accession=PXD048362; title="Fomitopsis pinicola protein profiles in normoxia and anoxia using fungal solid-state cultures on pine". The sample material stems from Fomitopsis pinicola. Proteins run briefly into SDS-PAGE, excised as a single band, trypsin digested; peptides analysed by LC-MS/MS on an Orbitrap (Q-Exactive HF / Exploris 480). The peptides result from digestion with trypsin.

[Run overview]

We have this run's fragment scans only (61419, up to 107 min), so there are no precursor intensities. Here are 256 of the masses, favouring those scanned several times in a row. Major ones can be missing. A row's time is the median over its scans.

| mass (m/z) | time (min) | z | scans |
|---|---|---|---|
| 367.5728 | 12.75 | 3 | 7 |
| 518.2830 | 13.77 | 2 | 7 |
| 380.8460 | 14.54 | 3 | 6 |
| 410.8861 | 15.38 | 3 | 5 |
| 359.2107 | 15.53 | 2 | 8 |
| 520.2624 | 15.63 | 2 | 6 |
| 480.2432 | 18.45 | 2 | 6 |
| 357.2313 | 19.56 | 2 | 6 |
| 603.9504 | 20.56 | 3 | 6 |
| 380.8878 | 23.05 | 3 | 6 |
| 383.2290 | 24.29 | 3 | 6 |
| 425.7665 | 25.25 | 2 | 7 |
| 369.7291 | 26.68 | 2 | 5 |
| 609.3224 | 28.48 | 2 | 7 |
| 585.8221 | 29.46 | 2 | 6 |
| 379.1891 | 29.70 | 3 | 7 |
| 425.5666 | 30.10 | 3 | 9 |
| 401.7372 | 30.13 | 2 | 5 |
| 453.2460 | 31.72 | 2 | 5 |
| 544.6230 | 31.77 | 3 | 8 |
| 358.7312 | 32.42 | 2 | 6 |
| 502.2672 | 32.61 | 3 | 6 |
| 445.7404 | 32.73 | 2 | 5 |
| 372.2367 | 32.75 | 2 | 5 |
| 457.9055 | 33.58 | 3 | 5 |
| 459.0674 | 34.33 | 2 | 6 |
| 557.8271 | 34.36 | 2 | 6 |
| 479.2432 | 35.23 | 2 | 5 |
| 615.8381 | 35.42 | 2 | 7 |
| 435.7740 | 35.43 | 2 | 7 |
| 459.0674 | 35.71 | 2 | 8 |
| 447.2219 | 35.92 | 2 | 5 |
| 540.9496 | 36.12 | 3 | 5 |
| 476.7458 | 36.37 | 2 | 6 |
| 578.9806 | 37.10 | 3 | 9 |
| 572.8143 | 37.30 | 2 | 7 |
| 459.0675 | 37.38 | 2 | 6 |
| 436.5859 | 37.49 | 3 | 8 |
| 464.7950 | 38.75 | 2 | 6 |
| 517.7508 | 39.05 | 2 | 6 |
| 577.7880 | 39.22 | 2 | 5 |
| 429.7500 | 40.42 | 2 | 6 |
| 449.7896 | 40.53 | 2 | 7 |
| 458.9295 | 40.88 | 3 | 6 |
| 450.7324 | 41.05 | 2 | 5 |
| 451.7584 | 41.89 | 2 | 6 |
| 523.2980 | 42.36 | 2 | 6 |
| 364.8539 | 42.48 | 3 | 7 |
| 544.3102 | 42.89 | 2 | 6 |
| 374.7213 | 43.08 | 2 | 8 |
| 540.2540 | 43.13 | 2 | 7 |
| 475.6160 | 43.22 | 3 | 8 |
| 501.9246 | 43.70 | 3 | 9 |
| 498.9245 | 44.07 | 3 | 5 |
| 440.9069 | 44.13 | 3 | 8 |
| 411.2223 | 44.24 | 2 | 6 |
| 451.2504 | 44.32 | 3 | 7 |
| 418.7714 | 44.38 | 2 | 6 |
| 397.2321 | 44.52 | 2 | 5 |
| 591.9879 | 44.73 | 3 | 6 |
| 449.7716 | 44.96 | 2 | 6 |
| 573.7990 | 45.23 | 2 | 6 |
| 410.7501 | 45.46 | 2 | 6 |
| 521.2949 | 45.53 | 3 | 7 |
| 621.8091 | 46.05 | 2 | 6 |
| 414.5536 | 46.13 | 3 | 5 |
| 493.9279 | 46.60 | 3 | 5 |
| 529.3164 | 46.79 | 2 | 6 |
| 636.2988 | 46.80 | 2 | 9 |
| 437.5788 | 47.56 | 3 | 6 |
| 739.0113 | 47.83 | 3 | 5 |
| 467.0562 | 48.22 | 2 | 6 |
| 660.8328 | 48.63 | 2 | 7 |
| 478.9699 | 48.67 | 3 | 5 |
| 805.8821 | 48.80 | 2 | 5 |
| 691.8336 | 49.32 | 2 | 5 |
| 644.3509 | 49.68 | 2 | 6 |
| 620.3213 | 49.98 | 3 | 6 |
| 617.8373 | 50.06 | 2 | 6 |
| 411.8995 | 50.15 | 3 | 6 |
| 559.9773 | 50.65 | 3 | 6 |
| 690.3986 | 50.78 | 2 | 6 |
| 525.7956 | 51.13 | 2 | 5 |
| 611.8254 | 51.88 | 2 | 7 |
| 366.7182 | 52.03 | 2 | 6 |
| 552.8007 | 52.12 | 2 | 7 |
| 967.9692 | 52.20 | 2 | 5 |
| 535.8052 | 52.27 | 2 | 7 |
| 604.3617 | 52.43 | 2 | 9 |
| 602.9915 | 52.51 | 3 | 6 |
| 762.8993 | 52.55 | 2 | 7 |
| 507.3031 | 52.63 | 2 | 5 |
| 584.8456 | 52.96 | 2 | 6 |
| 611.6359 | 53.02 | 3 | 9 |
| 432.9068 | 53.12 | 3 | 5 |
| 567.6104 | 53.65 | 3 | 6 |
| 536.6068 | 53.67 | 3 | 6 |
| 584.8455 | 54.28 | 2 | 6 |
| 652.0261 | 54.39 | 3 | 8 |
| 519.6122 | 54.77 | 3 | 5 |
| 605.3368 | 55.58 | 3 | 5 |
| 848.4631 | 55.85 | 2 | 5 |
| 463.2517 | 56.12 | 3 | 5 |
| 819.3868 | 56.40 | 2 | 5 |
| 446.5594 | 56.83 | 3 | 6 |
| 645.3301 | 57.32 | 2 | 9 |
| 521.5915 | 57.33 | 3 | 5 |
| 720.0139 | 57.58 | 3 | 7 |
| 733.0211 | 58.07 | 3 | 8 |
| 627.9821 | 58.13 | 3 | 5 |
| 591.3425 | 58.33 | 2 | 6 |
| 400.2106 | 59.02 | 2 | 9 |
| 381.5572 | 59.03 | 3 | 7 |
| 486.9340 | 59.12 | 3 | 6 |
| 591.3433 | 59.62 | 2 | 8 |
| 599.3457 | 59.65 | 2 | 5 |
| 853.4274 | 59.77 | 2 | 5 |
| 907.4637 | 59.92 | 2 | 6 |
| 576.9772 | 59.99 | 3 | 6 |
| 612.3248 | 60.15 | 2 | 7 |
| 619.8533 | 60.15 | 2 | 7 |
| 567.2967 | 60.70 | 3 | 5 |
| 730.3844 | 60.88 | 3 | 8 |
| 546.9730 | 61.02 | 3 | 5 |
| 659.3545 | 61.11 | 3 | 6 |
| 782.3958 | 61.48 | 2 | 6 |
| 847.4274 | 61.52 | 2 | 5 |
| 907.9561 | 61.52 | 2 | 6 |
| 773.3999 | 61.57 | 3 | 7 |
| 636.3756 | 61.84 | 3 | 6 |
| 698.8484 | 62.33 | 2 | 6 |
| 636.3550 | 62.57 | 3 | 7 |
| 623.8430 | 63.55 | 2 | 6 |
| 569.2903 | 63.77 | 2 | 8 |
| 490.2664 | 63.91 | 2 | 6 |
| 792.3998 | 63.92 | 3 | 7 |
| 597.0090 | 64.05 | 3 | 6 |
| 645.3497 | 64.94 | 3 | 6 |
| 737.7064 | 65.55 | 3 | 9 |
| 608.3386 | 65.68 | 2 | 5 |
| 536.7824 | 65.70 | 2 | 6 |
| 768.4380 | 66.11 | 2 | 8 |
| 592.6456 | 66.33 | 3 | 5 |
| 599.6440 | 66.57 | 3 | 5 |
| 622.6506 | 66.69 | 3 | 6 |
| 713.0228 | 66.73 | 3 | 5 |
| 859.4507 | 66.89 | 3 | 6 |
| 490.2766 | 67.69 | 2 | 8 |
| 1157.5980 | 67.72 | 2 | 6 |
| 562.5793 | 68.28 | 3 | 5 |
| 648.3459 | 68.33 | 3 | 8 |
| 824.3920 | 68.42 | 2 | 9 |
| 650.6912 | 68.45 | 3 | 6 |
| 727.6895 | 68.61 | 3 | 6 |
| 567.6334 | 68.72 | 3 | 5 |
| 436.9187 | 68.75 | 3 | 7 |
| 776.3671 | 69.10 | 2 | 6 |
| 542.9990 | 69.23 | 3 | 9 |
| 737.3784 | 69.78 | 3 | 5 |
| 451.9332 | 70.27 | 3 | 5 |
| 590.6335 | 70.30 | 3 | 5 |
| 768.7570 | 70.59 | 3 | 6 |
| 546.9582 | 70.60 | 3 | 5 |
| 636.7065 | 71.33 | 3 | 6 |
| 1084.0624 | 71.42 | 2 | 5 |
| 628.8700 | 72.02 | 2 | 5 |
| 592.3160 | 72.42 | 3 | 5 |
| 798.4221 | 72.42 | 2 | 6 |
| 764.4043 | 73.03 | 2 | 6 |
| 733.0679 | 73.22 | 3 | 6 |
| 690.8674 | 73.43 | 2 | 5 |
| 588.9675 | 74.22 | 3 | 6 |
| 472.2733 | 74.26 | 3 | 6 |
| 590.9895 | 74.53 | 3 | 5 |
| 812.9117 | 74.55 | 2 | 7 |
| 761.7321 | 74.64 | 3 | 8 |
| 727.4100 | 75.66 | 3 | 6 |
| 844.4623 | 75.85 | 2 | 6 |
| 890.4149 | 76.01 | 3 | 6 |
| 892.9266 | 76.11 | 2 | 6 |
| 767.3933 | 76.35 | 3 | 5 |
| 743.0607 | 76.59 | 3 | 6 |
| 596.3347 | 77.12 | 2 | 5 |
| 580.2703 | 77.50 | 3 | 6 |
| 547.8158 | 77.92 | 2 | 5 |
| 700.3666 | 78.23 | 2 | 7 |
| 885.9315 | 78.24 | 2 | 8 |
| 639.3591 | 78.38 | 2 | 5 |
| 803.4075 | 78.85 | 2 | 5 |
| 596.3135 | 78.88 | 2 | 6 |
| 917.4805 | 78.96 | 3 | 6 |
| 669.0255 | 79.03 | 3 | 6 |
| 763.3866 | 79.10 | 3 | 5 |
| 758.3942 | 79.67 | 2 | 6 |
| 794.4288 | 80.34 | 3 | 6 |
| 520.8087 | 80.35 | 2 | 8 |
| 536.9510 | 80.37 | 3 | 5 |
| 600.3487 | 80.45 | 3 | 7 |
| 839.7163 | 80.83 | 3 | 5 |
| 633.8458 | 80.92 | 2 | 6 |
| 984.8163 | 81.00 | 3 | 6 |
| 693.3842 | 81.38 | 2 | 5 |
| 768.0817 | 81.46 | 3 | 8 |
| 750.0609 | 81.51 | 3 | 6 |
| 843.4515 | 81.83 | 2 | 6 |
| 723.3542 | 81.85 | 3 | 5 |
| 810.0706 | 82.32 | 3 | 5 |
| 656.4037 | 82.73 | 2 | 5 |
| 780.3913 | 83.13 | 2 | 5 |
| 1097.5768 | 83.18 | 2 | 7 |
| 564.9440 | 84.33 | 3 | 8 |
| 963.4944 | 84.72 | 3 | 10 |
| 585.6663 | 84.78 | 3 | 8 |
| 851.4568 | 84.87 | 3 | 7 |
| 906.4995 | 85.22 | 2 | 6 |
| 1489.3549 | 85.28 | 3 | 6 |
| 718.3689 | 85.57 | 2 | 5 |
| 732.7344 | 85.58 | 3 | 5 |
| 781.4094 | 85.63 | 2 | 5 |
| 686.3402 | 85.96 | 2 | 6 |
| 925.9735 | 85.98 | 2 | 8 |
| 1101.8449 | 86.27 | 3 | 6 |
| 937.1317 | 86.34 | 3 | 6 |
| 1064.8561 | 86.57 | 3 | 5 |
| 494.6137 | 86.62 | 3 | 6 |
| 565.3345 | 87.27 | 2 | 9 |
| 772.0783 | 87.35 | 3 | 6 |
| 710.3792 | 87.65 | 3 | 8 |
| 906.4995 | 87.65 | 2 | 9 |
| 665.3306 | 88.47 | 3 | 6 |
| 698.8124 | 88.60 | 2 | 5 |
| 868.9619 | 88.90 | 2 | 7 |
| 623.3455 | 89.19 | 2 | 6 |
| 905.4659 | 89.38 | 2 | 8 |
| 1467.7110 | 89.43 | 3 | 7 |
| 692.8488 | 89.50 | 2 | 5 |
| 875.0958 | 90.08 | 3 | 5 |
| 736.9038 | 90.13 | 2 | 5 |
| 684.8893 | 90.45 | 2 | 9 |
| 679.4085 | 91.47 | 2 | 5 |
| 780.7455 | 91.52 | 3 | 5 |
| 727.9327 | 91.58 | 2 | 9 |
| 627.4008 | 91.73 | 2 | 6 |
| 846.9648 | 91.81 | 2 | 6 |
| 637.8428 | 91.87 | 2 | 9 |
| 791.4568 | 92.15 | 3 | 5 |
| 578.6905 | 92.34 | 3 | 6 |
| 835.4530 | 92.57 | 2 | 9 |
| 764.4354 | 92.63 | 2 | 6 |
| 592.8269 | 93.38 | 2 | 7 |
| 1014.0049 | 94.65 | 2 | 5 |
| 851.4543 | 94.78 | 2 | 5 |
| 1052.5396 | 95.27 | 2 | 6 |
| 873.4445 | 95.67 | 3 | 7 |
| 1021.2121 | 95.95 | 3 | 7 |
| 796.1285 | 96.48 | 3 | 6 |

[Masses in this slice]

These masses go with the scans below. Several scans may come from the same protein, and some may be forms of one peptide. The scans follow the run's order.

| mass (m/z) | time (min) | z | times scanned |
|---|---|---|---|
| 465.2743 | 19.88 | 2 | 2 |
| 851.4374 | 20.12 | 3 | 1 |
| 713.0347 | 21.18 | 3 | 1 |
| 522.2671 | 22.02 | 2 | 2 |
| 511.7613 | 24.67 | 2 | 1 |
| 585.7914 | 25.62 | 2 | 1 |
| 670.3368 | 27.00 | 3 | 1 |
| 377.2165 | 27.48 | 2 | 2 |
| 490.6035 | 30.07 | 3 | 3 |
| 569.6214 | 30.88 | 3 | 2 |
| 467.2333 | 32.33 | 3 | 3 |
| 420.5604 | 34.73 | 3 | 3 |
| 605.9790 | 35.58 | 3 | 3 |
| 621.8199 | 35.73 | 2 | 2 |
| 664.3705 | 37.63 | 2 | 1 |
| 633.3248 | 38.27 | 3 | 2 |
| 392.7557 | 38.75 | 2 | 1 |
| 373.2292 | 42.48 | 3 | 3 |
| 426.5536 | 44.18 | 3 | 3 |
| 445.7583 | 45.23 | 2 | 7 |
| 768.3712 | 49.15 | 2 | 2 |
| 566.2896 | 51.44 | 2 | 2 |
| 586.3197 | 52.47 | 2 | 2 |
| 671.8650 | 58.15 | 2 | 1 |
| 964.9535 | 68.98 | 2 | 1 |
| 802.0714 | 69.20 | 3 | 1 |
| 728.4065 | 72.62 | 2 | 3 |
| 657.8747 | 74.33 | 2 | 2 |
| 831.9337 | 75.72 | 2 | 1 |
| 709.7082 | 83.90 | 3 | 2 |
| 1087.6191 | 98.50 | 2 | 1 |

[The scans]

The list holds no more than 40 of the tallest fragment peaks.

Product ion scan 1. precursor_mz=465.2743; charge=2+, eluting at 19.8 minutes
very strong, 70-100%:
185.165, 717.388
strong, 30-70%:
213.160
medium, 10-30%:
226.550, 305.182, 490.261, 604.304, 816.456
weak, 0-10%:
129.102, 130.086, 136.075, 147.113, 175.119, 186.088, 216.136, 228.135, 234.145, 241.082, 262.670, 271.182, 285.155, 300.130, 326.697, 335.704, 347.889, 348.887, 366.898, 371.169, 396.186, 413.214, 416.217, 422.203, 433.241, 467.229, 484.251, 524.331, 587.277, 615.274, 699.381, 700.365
Peak annotations: y1 at 147.113, y2 at 234.145, y3 at 305.182, y4 at 433.241, y5 at 490.261, y6 at 604.304, y7 at 717.388, y8 at 816.456, b2 at 213.160, y1-H2O at 129.102, y1-NH3 at 130.086, y2-H2O at 216.136, y4-NH3 at 416.217, y6-NH3 at 587.277, y7-H2O at 699.381, y7-NH3 at 700.365, a2 at 185.165, GQ internal at 186.088, LN internal at 228.135, LNG internal at 285.155, NGQ internal at 300.130, NGQA internal at 371.169, LNGQ internal at 413.214
Candidates, best first:
#1 LVLNGQASK (very high)
Source protein: fumarate reductase (NADH) (FOMPIDRAFT_1025451, S8FCR1, Fomitopsis schrenkii)

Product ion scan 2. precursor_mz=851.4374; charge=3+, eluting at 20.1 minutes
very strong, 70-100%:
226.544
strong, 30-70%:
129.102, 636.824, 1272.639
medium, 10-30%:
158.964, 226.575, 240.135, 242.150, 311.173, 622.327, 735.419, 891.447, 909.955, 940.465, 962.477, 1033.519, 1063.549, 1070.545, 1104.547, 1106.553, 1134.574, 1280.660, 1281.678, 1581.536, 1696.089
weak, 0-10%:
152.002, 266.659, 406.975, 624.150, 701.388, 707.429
Peak annotations: y8 at 891.447, y9 at 962.477, y10 at 1033.519, y11 at 1104.547, y13 at 1272.639, y13^2+ at 636.824, y23^2+ at 1106.553, b3 at 242.150, b7 at 622.327, b8 at 735.419, b14 at 1280.660, y1-H2O at 129.102, b13-H2O at 1134.574, PAA internal at 240.135, PAAA internal at 311.173
Candidates, best first:
#1 LGAVSGHLGGESSKPAAAAAEEKSEAK (high)
Source protein: fumarate reductase (NADH) (FOMPIDRAFT_1025451, S8FCR1, Fomitopsis schrenkii)

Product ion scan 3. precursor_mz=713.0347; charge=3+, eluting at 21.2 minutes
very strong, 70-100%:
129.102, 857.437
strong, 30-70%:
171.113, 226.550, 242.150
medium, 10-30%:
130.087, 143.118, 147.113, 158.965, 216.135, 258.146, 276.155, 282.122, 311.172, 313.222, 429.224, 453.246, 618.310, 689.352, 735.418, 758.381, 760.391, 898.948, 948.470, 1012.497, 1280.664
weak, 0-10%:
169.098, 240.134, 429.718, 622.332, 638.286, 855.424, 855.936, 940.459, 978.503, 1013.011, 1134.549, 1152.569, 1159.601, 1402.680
Against scan 2, this peptide measures about 415.21 Da lighter. The peaks in common include that scan's b3, b7, b8 and b14. Shifted by that mass, divided by the ion's charge: scan 2's y10 to 618.310 (y6 here), y11 to 689.352 (y7 here), y13 to 857.437 (y9 here), y13^2+ to 429.224 (y9^2+ here), y23^2+ to 898.948 (y19^2+ here).
Peak annotations: y1 at 147.113, y2 at 276.155, y6 at 618.310, y7 at 689.352, y8 at 760.391, y9 at 857.437, y9^2+ at 429.224, y12 at 1159.601, y15 at 1402.680, y16^2+ at 758.381, y18^2+ at 855.424, y19^2+ at 898.948, y20^2+ at 948.470, y22^2+ at 1012.497, b2 at 171.113, b3 at 242.150, b7 at 622.332, b8 at 735.418, b11 at 978.503, b13 at 1152.569, b14 at 1280.664, y1-H2O at 129.102, y1-NH3 at 130.087, y2-H2O at 258.146, b13-H2O at 1134.549, a2 at 143.118, PA internal at 169.098, SK internal at 216.135, PAA internal at 240.134, SGH internal at 282.122, PAAA internal at 311.172, PAAAAA internal at 453.246
Candidates, best first:
#1 LGAVSGHLGGESSKPAAAAAEEK (very high)
Source protein: fumarate reductase (NADH) (FOMPIDRAFT_1025451, S8FCR1, Fomitopsis schrenkii)

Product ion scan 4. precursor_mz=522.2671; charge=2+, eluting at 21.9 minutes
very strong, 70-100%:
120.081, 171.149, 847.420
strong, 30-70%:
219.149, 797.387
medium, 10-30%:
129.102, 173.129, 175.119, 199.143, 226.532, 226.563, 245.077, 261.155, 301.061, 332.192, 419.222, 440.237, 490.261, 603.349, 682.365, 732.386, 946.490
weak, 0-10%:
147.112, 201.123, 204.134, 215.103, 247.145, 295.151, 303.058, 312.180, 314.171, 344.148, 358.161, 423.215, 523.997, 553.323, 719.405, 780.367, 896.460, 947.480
Peak annotations: y1 at 175.119, y2 at 312.180, y3 at 440.237, y4 at 553.323, y5 at 682.365, y6 at 797.387, y7 at 896.460, b2 at 247.145, y2-NH3 at 295.151, y3-NH3 at 423.215, y6-NH3 at 780.367, a2 at 219.149, VDE internal at 344.148, DEL internal at 358.161, imm. F at 120.081
Candidates, best first:
#1 FVDELQHR (very high)
Source protein: fumarate reductase (NADH) (FOMPIDRAFT_1025451, S8FCR1, Fomitopsis schrenkii)

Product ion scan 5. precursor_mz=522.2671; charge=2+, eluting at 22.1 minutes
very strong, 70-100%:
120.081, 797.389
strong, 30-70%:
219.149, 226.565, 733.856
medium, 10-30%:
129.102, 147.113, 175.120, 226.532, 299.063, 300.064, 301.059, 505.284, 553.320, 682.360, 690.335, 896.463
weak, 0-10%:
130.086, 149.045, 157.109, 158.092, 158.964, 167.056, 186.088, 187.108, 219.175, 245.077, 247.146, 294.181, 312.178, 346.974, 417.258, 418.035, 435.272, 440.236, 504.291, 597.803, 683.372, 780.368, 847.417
The same precursor as scan 4 and at about the same time. Recurring here: that scan's b2, y1, y2, y3, y4, y5, y6 and y7.
Peak annotations: y1 at 175.120, y2 at 312.178, y3 at 440.236, y4 at 553.320, y5 at 682.360, y6 at 797.389, y7 at 896.463, b2 at 247.146, y1-H2O at 157.109, y1-NH3 at 158.092, y6-NH3 at 780.368, a2 at 219.149, DE internal at 245.077, imm. F at 120.081
Candidates, best first:
#1 FVDELQHR (very high)
Source protein: fumarate reductase (NADH) (FOMPIDRAFT_1025451, S8FCR1, Fomitopsis schrenkii)

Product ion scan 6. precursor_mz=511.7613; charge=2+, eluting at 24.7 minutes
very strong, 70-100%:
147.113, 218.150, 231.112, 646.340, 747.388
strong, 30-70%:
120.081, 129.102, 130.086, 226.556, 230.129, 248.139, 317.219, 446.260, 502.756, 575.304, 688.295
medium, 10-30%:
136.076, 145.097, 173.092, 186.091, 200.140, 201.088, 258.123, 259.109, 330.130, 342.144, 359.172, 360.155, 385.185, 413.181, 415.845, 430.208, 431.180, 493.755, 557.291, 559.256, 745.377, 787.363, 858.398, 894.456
Peak annotations: y1 at 147.113, y2 at 218.150, y3 at 317.219, y4 at 446.260, y5 at 575.304, y6 at 646.340, y7 at 747.388, y8 at 894.456, y1-H2O at 129.102, y1-NH3 at 130.086, y2-H2O at 200.140, y5-H2O at 557.291, b2-H2O at 258.123, b2-NH3 at 259.109, b3-H2O at 359.172, b3-NH3 at 360.155, b4-H2O at 430.208, b5-H2O at 559.256, b6-H2O at 688.295, b7-H2O at 787.363, b8-H2O at 858.398, a2 at 248.139, precursor-H2O^2+ at 502.756, TA-CO internal at 145.097, TA internal at 173.092, AE internal at 201.088, AEE internal at 330.130, TAEE internal at 431.180, imm. F at 120.081
Candidates, best first:
#1 QFTAEEVAK (very high)
Source protein: fumarate reductase (NADH) (FOMPIDRAFT_1025451, S8FCR1, Fomitopsis schrenkii)

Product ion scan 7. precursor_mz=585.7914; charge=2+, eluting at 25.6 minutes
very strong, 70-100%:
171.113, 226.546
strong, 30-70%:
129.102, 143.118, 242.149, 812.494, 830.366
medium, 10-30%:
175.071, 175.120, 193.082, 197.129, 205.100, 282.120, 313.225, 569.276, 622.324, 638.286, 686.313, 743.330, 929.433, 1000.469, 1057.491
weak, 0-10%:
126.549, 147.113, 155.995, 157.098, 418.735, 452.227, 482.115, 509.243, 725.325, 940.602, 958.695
Against scan 3, this peptide measures about 966.51 Da lighter. The peaks in common include scan 3's b2, b3 and b7. Shifted by that mass: that scan's y12 to 193.082 (y2 here).
Peak annotations: y2 at 193.082, y7 at 686.313, y8 at 743.330, y9 at 830.366, y10 at 929.433, y11 at 1000.469, y12 at 1057.491, b2 at 171.113, b3 at 242.149, b7 at 622.324, y2-H2O at 175.071, y8-H2O at 725.325, a2 at 143.118, SGH internal at 282.120
Candidates, best first:
#1 LGAVSGHLGGESS (very high)
Source protein: fumarate reductase (NADH) (FOMPIDRAFT_1025451, S8FCR1, Fomitopsis schrenkii)

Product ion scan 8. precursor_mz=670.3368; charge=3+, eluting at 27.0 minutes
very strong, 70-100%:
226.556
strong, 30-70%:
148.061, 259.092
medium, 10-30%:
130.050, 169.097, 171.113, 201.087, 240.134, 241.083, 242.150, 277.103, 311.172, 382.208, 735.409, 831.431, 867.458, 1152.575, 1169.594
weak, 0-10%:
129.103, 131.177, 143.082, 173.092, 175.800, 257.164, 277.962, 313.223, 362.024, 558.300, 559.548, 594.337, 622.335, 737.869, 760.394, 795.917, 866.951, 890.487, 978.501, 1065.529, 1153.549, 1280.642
Compared with scan 3, the neutral mass is about 128.09 Da lighter. Recurring here: scan 3's b2, b3, b7, b8, b11, b13 and b14. Moved by the same mass: that scan's y2 to 148.061 (y1 here).
Peak annotations: y1 at 148.061, y2 at 277.103, b2 at 171.113, b3 at 242.150, b7 at 622.335, b8 at 735.409, b11 at 978.501, b12 at 1065.529, b13 at 1152.575, b14 at 1280.642, b17^2+ at 760.394, b18^2+ at 795.917, b19^2+ at 831.431, b20^2+ at 866.951, y1-H2O at 130.050, y2-H2O at 259.092, a7 at 594.337, AA internal at 143.082, PA internal at 169.097, AE-CO internal at 173.092, AE internal at 201.087, PAA internal at 240.134, PAAA internal at 311.172, PAAAA internal at 382.208, b20^2+ 13C at 867.458
Candidates, best first:
#1 LGAVSGHLGGESSKPAAAAAEE (very high)
Source protein: fumarate reductase (NADH) (FOMPIDRAFT_1025451, S8FCR1, Fomitopsis schrenkii)

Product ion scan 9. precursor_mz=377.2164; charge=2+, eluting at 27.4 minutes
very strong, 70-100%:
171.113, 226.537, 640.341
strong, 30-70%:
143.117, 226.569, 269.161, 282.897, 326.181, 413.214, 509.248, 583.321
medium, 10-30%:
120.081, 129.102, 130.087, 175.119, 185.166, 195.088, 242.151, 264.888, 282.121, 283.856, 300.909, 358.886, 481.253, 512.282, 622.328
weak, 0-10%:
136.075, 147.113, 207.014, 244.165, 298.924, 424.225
Against scan 7, the neutral mass is about 417.15 Da lighter. Recurring here: that scan's b2, b3 and b7. Shifted by that mass: that scan's y7 to 269.161 (y2 here), y8 to 326.181 (y3 here), y9 to 413.214 (y4 here), y10 to 512.282 (y5 here), y11 to 583.321 (y6 here).
Peak annotations: y2 at 269.161, y3 at 326.181, y4 at 413.214, y5 at 512.282, y6 at 583.321, y7 at 640.341, b2 at 171.113, b3 at 242.151, b7 at 622.328, a2 at 143.117, GH internal at 195.088, SGH internal at 282.121
Candidates, best first:
#1 LGAVSGHL (very high)
Source protein: fumarate reductase (NADH) (FOMPIDRAFT_1025451, S8FCR1, Fomitopsis schrenkii)

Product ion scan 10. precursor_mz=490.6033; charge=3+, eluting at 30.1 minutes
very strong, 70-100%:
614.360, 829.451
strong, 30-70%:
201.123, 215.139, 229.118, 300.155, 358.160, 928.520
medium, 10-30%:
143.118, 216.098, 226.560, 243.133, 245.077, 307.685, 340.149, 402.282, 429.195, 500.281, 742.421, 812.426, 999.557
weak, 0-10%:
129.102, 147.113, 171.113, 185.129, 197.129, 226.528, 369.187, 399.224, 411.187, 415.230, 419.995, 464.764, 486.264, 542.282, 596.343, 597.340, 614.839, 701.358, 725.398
Peak annotations: y1 at 147.113, y3 at 402.282, y5 at 614.360, y5^2+ at 307.685, y6 at 742.421, y7 at 829.451, y7^2+ at 415.230, y8 at 928.520, y8^2+ at 464.764, y9 at 999.557, y9^2+ at 500.281, b2 at 243.133, b3 at 358.160, b5 at 542.282, y1-H2O at 129.102, y5-NH3 at 597.340, y6-NH3 at 725.398, y7-NH3 at 812.426, b3-H2O at 340.149, a2 at 215.139, AV-CO internal at 143.118, AV internal at 171.113, LA internal at 185.129, DL-CO internal at 201.123, SQ internal at 216.098, DL internal at 229.118, ED internal at 245.077, DLA internal at 300.155, PDR internal at 369.187, DLAV internal at 399.224, EDLA internal at 429.195
Candidates, best first:
#1 LEDLAVSQPDRVK (very high)
Source protein: fumarate reductase (NADH) (FOMPIDRAFT_1025451, S8FCR1, Fomitopsis schrenkii)

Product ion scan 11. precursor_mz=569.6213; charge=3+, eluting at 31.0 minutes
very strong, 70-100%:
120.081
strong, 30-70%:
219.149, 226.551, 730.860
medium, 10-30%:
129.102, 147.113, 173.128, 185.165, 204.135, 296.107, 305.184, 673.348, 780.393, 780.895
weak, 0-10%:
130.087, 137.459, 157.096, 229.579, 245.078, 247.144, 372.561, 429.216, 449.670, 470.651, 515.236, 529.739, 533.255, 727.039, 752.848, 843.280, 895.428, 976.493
Peak annotations: y1 at 147.113, y2 at 204.135, y3 at 305.184, y11^2+ at 673.348, y12^2+ at 730.860, y13^2+ at 780.393, b2 at 247.144, y1-H2O at 129.102, y1-NH3 at 130.087, a2 at 219.149, DE internal at 245.078, imm. F at 120.081, y13^2+ 13C at 780.895
Candidates, best first:
#1 FVDELQHRDYVTGK (high)
Source protein: fumarate reductase (NADH) (FOMPIDRAFT_1025451, S8FCR1, Fomitopsis schrenkii)

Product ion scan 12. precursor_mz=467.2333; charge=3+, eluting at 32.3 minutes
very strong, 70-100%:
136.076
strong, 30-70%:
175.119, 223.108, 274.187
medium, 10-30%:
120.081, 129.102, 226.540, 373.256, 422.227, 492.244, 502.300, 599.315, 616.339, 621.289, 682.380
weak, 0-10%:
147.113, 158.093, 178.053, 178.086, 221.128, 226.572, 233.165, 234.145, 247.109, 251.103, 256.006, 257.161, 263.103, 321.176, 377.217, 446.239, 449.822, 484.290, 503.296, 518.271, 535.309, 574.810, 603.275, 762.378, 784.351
Peak annotations: y1 at 175.119, y2 at 274.187, y3 at 373.256, y4 at 502.300, y5 at 616.339, b3 at 377.217, b4 at 492.244, b5 at 621.289, b6 at 784.351, y1-NH3 at 158.093, y2-NH3 at 257.161, y4-H2O at 484.290, y5-NH3 at 599.315, y6-NH3 at 762.378, b5-H2O at 603.275, FD internal at 263.103, imm. F at 120.081, imm. Y at 136.076
Candidates, best first:
#1 KTFDEYNEVVR (very high)
Source protein: fumarate reductase (NADH) (FOMPIDRAFT_1025451, S8FCR1, Fomitopsis schrenkii)
Further peaks fit a co-eluting peptide: SYFITSSK, 2+, precursor 466.74. Ions: y1 at 147.113, y2 at 234.145, b2 at 251.103, y3 at 321.176, y4 at 422.227, y5 at 535.309, y6 at 682.380

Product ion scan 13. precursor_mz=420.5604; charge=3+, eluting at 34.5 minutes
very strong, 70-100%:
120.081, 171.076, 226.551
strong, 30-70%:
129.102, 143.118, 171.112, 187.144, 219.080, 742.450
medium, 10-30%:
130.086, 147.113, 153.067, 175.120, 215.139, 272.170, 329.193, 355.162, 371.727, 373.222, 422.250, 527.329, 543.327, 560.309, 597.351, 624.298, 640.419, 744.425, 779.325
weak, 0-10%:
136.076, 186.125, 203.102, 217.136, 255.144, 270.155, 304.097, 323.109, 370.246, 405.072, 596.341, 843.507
Peak annotations: y1 at 147.113, y6 at 742.450, y6^2+ at 371.727, y7^2+ at 422.250, b3 at 304.097, y1-H2O at 129.102, y1-NH3 at 130.086, a2 at 219.080, PEQ internal at 355.162, QLK internal at 370.246, PEQLK internal at 596.341
Candidates, best first:
#1 DMGLTPEQLKK (high)
Source protein: fumarate reductase (NADH) (FOMPIDRAFT_1025451, S8FCR1, Fomitopsis schrenkii)

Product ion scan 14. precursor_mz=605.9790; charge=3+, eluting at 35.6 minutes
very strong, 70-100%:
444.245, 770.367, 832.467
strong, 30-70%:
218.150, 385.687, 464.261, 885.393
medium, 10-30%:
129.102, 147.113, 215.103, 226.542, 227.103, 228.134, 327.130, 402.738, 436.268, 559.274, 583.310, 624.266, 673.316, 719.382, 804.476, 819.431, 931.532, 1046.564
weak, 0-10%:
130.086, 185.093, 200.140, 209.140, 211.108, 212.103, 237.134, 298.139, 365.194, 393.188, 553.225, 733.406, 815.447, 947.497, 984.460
Peak annotations: y1 at 147.113, y2 at 218.150, y4 at 444.245, y5 at 559.274, y6 at 673.316, y7 at 770.367, y7^2+ at 385.687, y8 at 885.393, y9 at 984.460, b2 at 228.134, b4 at 464.261, b7 at 719.382, b8 at 832.467, b9 at 931.532, b10 at 1046.564, y1-H2O at 129.102, y1-NH3 at 130.086, b2-NH3 at 211.108, b8-NH3 at 815.447, a2 at 200.140, a4 at 436.268, a8 at 804.476, VH-CO internal at 209.140, PN internal at 212.103, VD internal at 215.103, PQ(deam) internal at 227.103, VH internal at 237.134, PQ(deam)A internal at 298.139, DPN internal at 327.130, QVH internal at 365.194, HPTG internal at 393.188, PNDPQ(deam) internal at 553.225, PTGLVD internal at 583.310, PNDPQ(deam)A internal at 624.266
Candidates, best first:
#1 VQVHPTGLVDPNDPQ(deam)AK (very high)
Source protein: fumarate reductase (NADH) (FOMPIDRAFT_1025451, S8FCR1, Fomitopsis schrenkii)

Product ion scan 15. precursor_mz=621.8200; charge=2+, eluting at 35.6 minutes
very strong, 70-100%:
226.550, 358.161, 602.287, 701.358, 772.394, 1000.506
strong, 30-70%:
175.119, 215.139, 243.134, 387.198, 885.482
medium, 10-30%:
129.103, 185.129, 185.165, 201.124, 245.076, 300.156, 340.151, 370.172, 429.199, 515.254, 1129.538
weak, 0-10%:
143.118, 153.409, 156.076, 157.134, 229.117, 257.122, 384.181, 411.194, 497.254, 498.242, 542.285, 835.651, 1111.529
Relative to scan 10, this peptide measures about 227.16 Da lighter. Shared peaks include scan 10's b2, b3 and b5. Moved by the same mass: scan 10's y3 to 175.119 (y1 here), y5 to 387.198 (y3 here), y6 to 515.254 (y4 here), y7 to 602.287 (y5 here), y8 to 701.358 (y6 here).
Peak annotations: y1 at 175.119, y3 at 387.198, y4 at 515.254, y5 at 602.287, y6 at 701.358, y7 at 772.394, y8 at 885.482, y9 at 1000.506, y10 at 1129.538, b2 at 243.134, b3 at 358.161, b5 at 542.285, y3-NH3 at 370.172, y10-H2O at 1111.529, b3-H2O at 340.151, a2 at 215.139, LA-CO internal at 157.134, LA internal at 185.129, DL-CO internal at 201.124, DL internal at 229.117, ED internal at 245.076, DLA internal at 300.156, EDLA internal at 429.199
Candidates, best first:
#1 LEDLAVSQPDR (very high)
Source protein: fumarate reductase (NADH) (FOMPIDRAFT_1025451, S8FCR1, Fomitopsis schrenkii)

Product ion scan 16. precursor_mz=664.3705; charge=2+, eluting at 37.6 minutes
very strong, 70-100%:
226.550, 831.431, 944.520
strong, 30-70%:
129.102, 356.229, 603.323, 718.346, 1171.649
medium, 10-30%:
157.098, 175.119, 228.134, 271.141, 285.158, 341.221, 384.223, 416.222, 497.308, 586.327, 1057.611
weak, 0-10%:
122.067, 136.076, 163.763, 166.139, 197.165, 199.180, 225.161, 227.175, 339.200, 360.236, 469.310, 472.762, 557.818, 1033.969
Peak annotations: y1 at 175.119, y3 at 360.236, y5 at 603.323, y6 at 718.346, y7 at 831.431, y7^2+ at 416.222, y8 at 944.520, y8^2+ at 472.762, y9 at 1057.611, y10^2+ at 557.818, y11 at 1171.649, y11^2+ at 586.327, b2 at 157.098, b4 at 271.141, b5 at 384.223, b6 at 497.308, a2 at 129.102, a5 at 356.229, LL-CO internal at 199.180, LL internal at 227.175, GGL internal at 228.134, GGLL internal at 341.221
Candidates, best first:
#1 GVGGLLLDNEGKR (very high)
Source protein: fumarate reductase (NADH) (FOMPIDRAFT_1025451, S8FCR1, Fomitopsis schrenkii)

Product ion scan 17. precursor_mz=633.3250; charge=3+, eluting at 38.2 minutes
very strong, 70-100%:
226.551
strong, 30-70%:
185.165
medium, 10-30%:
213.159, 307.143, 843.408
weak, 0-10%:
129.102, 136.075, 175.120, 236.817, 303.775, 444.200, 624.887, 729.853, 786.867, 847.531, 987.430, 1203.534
Peak annotations: y2 at 307.143, y3 at 444.200, y7 at 987.430, y12^2+ at 729.853, y13^2+ at 786.867, y14^2+ at 843.408, b2 at 213.159, y1-H2O at 129.102, a2 at 185.165
Candidates, best first:
#1 LVLNGQASKDIEWHC(cam)K (high)
Source protein: fumarate reductase (NADH) (FOMPIDRAFT_1025451, S8FCR1, Fomitopsis schrenkii)

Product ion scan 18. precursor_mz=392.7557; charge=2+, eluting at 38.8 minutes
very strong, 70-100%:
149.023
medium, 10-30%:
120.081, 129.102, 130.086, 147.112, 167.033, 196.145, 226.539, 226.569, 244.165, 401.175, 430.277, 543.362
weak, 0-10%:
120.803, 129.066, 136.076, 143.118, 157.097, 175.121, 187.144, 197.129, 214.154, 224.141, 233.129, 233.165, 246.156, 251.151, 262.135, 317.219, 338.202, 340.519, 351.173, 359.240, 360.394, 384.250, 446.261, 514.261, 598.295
Peak annotations: y1 at 175.121, y2 at 246.156, y3 at 359.240, y4 at 430.277, y5 at 543.362, b2-H2O at 224.141, a2 at 214.154
Candidates, best first:
#1 QILALAR (high)
Source protein: P-loop containing nucleoside triphosphate hydrolase protein (DAEQUDRAFT_727082, A0A165Q9P3, Daedalea quercina)

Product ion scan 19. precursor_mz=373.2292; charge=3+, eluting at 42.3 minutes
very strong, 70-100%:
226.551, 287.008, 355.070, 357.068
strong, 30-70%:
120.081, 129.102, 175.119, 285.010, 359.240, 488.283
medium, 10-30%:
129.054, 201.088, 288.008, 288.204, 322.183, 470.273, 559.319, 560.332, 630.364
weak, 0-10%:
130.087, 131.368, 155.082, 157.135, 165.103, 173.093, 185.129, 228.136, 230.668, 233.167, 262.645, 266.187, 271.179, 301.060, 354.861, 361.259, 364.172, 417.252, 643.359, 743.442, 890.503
Peak annotations: y1 at 175.119, y2 at 288.204, y3 at 359.240, y4 at 488.283, y5 at 559.319, y6 at 630.364, y7 at 743.442, y8 at 890.503, y2-NH3 at 271.179, y4-H2O at 470.273, imm. F at 120.081
Candidates, best first:
#1 VKFLAAEALR (very high)
Source protein: fumarate reductase (NADH) (FOMPIDRAFT_1025451, S8FCR1, Fomitopsis schrenkii)

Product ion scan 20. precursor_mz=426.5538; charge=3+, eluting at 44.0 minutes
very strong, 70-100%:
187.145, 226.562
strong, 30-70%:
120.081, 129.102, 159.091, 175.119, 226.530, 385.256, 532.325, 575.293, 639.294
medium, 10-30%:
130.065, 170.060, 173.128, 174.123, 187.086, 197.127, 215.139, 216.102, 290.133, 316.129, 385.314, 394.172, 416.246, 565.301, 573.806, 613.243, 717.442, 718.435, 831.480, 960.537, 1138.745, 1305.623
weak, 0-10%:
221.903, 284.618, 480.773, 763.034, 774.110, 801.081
Peak annotations: y1 at 175.119, y3 at 385.256, y4 at 532.325, y6 at 717.442, y7 at 831.480, y7^2+ at 416.246, y8 at 960.537, y8^2+ at 480.773, y9^2+ at 573.806, y9-NH3^2+ at 565.301, a2 at 290.133, WE internal at 316.129, imm. F at 120.081, imm. W at 159.091
Candidates, best first:
#1 MWENGKFPIR (very high)
Source protein: fumarate reductase (NADH) (FOMPIDRAFT_1025451, S8FCR1, Fomitopsis schrenkii)

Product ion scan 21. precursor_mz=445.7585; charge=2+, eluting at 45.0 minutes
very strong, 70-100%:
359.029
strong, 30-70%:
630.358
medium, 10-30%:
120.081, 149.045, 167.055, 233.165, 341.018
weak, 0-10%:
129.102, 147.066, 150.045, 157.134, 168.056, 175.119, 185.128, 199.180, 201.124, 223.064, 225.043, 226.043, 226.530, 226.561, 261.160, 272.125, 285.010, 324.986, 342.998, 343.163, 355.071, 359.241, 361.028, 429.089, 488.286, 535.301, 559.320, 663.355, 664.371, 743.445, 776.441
Against scan 19, the neutral mass is about 227.16 Da lighter. Recurring here: that scan's y1, y3, y4, y5, y6 and y7.
Peak annotations: y1 at 175.119, y3 at 359.241, y4 at 488.286, y5 at 559.320, y6 at 630.358, y7 at 743.445, b2 at 261.160, a2 at 233.165, AAE internal at 272.125, AAEA internal at 343.163, imm. F at 120.081
Candidates, best first:
#1 FLAAEALR (very high)
Source protein: fumarate reductase (NADH) (FOMPIDRAFT_1025451, S8FCR1, Fomitopsis schrenkii)

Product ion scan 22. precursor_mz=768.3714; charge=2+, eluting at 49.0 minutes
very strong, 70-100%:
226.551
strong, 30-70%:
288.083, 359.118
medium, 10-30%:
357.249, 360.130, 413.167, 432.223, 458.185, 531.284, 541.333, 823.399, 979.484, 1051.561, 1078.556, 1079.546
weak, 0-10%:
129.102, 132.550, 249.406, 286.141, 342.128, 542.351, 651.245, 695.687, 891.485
Peak annotations: y4 at 432.223, y5 at 531.284, y7 at 823.399, y9 at 979.484, y10 at 1078.556, b3 at 288.083, b4 at 359.118, b5 at 458.185, y1-H2O at 129.102, DAV internal at 286.141
Candidates, best first:
#1 DGDAVVGVEYVNNGK (very high)
Source protein: fumarate reductase (NADH) (FOMPIDRAFT_1025451, S8FCR1, Fomitopsis schrenkii)

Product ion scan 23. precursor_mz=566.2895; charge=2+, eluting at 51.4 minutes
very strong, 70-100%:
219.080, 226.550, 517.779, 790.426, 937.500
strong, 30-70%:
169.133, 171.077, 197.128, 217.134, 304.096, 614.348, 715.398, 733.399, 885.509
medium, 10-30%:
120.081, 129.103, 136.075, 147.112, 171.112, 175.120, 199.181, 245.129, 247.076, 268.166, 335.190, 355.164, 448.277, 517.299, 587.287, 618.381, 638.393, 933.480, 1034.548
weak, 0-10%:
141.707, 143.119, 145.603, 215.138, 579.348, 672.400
Compared with scan 13, the neutral mass is about 128.09 Da lighter. Recurring here: scan 13's b3 and y1. Moved by the same mass: that scan's y6 to 614.348 (y5 here).
Peak annotations: y1 at 147.112, y4 at 517.299, y5 at 614.348, y6 at 715.398, y8 at 885.509, b2 at 247.076, b3 at 304.096, y1-H2O at 129.103, a2 at 219.080, PEQ internal at 355.164
Candidates, best first:
#1 DMGLTPEQLK (very high)
Source protein: fumarate reductase (NADH) (FOMPIDRAFT_1025451, S8FCR1, Fomitopsis schrenkii)

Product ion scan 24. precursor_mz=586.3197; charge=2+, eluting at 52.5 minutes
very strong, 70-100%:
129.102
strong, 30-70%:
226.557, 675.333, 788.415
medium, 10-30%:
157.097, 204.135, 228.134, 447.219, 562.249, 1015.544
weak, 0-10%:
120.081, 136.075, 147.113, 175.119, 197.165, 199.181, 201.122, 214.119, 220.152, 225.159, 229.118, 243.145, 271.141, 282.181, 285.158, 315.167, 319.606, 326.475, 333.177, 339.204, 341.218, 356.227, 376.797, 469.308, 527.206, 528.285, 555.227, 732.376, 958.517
Compared with scan 16, the neutral mass is about 156.10 Da lighter. Shared peaks include scan 16's b2 and b4. Shifted by that mass: that scan's y3 to 204.135 (y2 here), y5 to 447.219 (y4 here), y6 to 562.249 (y5 here), y7 to 675.333 (y6 here), y8 to 788.415 (y7 here).
Peak annotations: y1 at 147.113, y2 at 204.135, y3 at 333.177, y4 at 447.219, y5 at 562.249, y6 at 675.333, y7 at 788.415, y9 at 958.517, y10 at 1015.544, b2 at 157.097, b3 at 214.119, b4 at 271.141, y3-H2O at 315.167, a2 at 129.102, a4 at 243.145, LD-CO internal at 201.122, GGL internal at 228.134, LD internal at 229.118, GGLL internal at 341.218
Candidates, best first:
#1 GVGGLLLDNEGK (very high)
Source protein: fumarate reductase (NADH) (FOMPIDRAFT_1025451, S8FCR1, Fomitopsis schrenkii)

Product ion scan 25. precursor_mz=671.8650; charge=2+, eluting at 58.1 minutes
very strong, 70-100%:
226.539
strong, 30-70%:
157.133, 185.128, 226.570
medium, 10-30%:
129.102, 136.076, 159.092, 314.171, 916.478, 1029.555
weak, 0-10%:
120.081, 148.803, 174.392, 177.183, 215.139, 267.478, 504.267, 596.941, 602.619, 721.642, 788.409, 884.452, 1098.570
Peak annotations: y4 at 504.267, y7 at 788.409, y9 at 916.478, y10 at 1029.555, b2 at 185.128, b3 at 314.171, y1-H2O at 129.102, a2 at 157.133
Candidates, best first:
#1 ALEIGANAVDLEK (high)
Source protein: fumarate reductase (NADH) (FOMPIDRAFT_1025451, S8FCR1, Fomitopsis schrenkii)

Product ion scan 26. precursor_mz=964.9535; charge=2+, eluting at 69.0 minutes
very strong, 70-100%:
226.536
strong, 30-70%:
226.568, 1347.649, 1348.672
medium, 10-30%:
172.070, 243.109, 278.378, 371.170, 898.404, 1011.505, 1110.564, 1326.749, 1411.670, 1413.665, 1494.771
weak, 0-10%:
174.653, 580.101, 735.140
Peak annotations: y7 at 898.404, y8 at 1011.505, y9 at 1110.564, y12 at 1411.670, b2 at 172.070, b3 at 243.109, b4 at 371.170
Candidates, best first:
#1 GNAQFPGM(ox)VITYAQMER (high)
Source protein: fumarate reductase (NADH) (FOMPIDRAFT_1025451, S8FCR1, Fomitopsis schrenkii)

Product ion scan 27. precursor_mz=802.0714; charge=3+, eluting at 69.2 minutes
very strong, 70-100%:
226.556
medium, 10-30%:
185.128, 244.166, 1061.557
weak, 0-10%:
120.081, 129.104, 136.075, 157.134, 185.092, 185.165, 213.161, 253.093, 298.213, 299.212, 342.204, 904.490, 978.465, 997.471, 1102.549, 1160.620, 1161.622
Peak annotations: y2 at 244.166, y17^2+ at 997.471, b2 at 185.128, b3 at 298.213, y1-H2O at 129.104, a2 at 157.134, imm. F at 120.081, imm. Y at 136.075
Candidates, best first:
#1 AILLYAGRDATEEFNMLHDPK (low)
Source protein: fumarate reductase (NADH) (FOMPIDRAFT_1025451, S8FCR1, Fomitopsis schrenkii), if the peptide is right

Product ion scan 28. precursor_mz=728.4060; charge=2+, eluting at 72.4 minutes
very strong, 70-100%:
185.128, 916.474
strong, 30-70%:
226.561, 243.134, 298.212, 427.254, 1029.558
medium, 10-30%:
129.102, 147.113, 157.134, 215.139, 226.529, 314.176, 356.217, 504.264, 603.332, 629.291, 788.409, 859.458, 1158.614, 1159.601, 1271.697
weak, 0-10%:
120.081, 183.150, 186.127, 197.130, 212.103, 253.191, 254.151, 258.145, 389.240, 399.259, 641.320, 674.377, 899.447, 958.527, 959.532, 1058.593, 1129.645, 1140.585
Against scan 25, the neutral mass is about 113.08 Da heavier. The peaks in common include scan 25's y4, y7, y9 and y10. Moved by the same mass: that scan's b2 to 298.212 (b3 here), b3 to 427.254 (b4 here).
Peak annotations: y1 at 147.113, y3 at 389.240, y4 at 504.264, y5 at 603.332, y6 at 674.377, y7 at 788.409, y8 at 859.458, y9 at 916.474, y10 at 1029.558, y11 at 1158.614, y12 at 1271.697, b2 at 185.128, b3 at 298.212, b4 at 427.254, y1-H2O at 129.102, y2-H2O at 258.145, y9-NH3 at 899.447, y11-H2O at 1140.585, a2 at 157.134, a4 at 399.259, LE-CO internal at 215.139, LE internal at 243.134, LEI internal at 356.217
Candidates, best first:
#1 LALEIGANAVDLEK (very high)
Source protein: fumarate reductase (NADH) (FOMPIDRAFT_1025451, S8FCR1, Fomitopsis schrenkii)

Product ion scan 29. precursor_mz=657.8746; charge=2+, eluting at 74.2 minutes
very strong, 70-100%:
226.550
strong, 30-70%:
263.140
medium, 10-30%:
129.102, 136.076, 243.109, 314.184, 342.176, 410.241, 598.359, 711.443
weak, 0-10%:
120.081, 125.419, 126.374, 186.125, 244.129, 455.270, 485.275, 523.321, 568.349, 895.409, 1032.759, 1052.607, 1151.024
Peak annotations: y2 at 263.140, b3 at 243.109, b4 at 342.176, b5 at 455.270, b6 at 568.349, b10 at 1052.607, a4 at 314.184, LDKQ internal at 485.275, imm. F at 120.081
Candidates, best first:
#1 GANVLLLDKQPF (high)
Source protein: fumarate reductase (NADH) (FOMPIDRAFT_1025451, S8FCR1, Fomitopsis schrenkii)

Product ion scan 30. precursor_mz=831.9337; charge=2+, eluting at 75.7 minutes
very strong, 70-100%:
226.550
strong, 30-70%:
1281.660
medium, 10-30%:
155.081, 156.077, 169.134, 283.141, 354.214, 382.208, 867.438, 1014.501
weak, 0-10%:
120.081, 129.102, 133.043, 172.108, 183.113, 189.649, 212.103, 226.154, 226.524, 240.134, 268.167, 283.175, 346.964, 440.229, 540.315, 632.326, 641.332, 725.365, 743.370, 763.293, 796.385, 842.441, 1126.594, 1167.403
Peak annotations: y1 at 156.077, y5 at 440.229, y8 at 725.365, y9 at 796.385, y10 at 867.438, y11 at 1014.501, y14 at 1281.660, y14^2+ at 641.332, b4 at 283.141, b5 at 382.208, y14-H2O^2+ at 632.326, a5 at 354.214, GGP internal at 212.103, PGL internal at 268.167, imm. F at 120.081
Candidates, best first:
#1 AGGPVPGLFAAGEVAGGVH (high)
Source protein: fumarate reductase (NADH) (FOMPIDRAFT_1025451, S8FCR1, Fomitopsis schrenkii)

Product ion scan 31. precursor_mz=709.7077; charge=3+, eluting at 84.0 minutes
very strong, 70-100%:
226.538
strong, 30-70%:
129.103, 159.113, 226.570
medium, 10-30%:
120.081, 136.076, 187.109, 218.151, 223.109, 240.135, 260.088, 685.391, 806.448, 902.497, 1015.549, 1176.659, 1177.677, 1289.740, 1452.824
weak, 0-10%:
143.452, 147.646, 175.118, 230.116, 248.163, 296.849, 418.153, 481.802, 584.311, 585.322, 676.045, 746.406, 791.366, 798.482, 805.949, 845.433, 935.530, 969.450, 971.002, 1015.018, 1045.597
Peak annotations: y2 at 218.151, y7 at 685.391, y8 at 798.482, y9 at 935.530, y11 at 1176.659, y12 at 1289.740, y13 at 1452.824, y15^2+ at 805.949, y19^2+ at 971.002, b2 at 187.109, y10-H2O at 1045.597, a2 at 159.113, SGD internal at 260.088, imm. Y at 136.076
Candidates, best first:
#1 VSGDSAASYLLQHIGPLAEKA (high)
Source protein: fumarate reductase (NADH) (FOMPIDRAFT_1025451, S8FCR1, Fomitopsis schrenkii)

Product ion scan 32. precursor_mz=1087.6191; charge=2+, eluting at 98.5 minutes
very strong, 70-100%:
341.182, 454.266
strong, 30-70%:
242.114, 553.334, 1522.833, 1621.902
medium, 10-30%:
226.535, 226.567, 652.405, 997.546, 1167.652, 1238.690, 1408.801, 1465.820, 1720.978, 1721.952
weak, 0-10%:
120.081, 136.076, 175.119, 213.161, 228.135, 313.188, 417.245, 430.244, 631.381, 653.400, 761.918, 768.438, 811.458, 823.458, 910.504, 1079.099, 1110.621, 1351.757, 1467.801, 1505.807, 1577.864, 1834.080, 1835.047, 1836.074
Peak annotations: y1 at 175.119, y3 at 417.245, y5 at 631.381, y6 at 768.438, y8 at 910.504, y9 at 997.546, y10 at 1110.621, y11 at 1167.652, y12 at 1238.690, y13 at 1351.757, y14 at 1408.801, y15 at 1465.820, y16 at 1522.833, y16^2+ at 761.918, y17 at 1621.902, y17^2+ at 811.458, y18 at 1720.978, y19 at 1834.080, b2 at 242.114, b3 at 341.182, b4 at 454.266, b5 at 553.334, b6 at 652.405, b9 at 823.458, y16-NH3 at 1505.807, a3 at 313.188, precursor-NH3^2+ at 1079.099, VI internal at 213.161, QV internal at 228.135
Candidates, best first:
#1 (ac)-AQVIVVGGGLAGLSAAHTLLER (very high)
Source protein: fumarate reductase (NADH) (FOMPIDRAFT_1025451, S8FCR1, Fomitopsis schrenkii)

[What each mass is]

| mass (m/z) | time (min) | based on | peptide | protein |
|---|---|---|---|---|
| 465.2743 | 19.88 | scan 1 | LVLNGQASK | fumarate reductase (NADH) (S8FCR1) |
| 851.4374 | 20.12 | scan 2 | LGAVSGHLGGESSKPAAAAAEEKSEAK | fumarate reductase (NADH) (S8FCR1) |
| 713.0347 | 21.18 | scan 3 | LGAVSGHLGGESSKPAAAAAEEK | fumarate reductase (NADH) (S8FCR1) |
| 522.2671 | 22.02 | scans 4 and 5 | FVDELQHR | fumarate reductase (NADH) (S8FCR1) |
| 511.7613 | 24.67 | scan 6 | QFTAEEVAK | fumarate reductase (NADH) (S8FCR1) |
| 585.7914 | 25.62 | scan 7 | LGAVSGHLGGESS | fumarate reductase (NADH) (S8FCR1) |
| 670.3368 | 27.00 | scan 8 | LGAVSGHLGGESSKPAAAAAEE | fumarate reductase (NADH) (S8FCR1) |
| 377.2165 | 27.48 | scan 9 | LGAVSGHL | fumarate reductase (NADH) (S8FCR1) |
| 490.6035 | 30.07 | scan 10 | LEDLAVSQPDRVK | fumarate reductase (NADH) (S8FCR1) |
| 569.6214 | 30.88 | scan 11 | FVDELQHRDYVTGK | fumarate reductase (NADH) (S8FCR1) |
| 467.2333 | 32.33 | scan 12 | KTFDEYNEVVR | fumarate reductase (NADH) (S8FCR1) |
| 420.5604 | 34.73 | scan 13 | DMGLTPEQLKK | fumarate reductase (NADH) (S8FCR1) |
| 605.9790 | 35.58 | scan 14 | VQVHPTGLVDPNDPQ(deam)AK | fumarate reductase (NADH) (S8FCR1) |
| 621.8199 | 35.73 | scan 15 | LEDLAVSQPDR | fumarate reductase (NADH) (S8FCR1) |
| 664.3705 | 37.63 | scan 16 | GVGGLLLDNEGKR | fumarate reductase (NADH) (S8FCR1) |
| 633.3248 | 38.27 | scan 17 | LVLNGQASKDIEWHC(cam)K | fumarate reductase (NADH) (S8FCR1) |
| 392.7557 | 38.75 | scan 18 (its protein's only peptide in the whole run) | QILALAR | P-loop containing nucleoside triphosphate hydrolase protein (A0A165Q9P3) (rests on one peptide) |
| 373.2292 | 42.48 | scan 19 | VKFLAAEALR | fumarate reductase (NADH) (S8FCR1) |
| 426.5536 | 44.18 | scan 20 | MWENGKFPIR | fumarate reductase (NADH) (S8FCR1) |
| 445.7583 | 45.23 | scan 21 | FLAAEALR | fumarate reductase (NADH) (S8FCR1) |
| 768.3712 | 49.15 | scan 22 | DGDAVVGVEYVNNGK | fumarate reductase (NADH) (S8FCR1) |
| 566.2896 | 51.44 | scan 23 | DMGLTPEQLK | fumarate reductase (NADH) (S8FCR1) |
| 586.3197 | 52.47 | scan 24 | GVGGLLLDNEGK | fumarate reductase (NADH) (S8FCR1) |
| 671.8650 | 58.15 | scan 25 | ALEIGANAVDLEK | fumarate reductase (NADH) (S8FCR1) |
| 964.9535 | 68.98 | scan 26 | GNAQFPGM(ox)VITYAQMER | fumarate reductase (NADH) (S8FCR1) |
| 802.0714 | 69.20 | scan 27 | AILLYAGRDATEEFNMLHDPK (uncertain) | fumarate reductase (NADH) (S8FCR1), if the peptide is right |
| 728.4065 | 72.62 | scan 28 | LALEIGANAVDLEK | fumarate reductase (NADH) (S8FCR1) |
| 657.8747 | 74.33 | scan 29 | GANVLLLDKQPF | fumarate reductase (NADH) (S8FCR1) |
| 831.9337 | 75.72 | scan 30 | AGGPVPGLFAAGEVAGGVH | fumarate reductase (NADH) (S8FCR1) |
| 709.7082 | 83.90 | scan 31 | VSGDSAASYLLQHIGPLAEKA | fumarate reductase (NADH) (S8FCR1) |
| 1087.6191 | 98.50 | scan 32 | (ac)-AQVIVVGGGLAGLSAAHTLLER | fumarate reductase (NADH) (S8FCR1) |

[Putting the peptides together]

- Scans 1, 2, 3, 4, 5, 6, 7, 8, 9, 10, 11, 12, 13, 14, 15, 16, 17, 19, 20, 21, 22, 23, 24, 25, 26, 28, 29, 30, 31 and 32: 29 peptides of fumarate reductase (NADH) (FOMPIDRAFT_1025451, S8FCR1, Fomitopsis schrenkii). These scans cover residues 2-35, 123-152, 165-179, 229-322, 342-362, 412-430, 449-469, 473-499 and 506-514 of its 581 residues. Scan 27 may belong here too.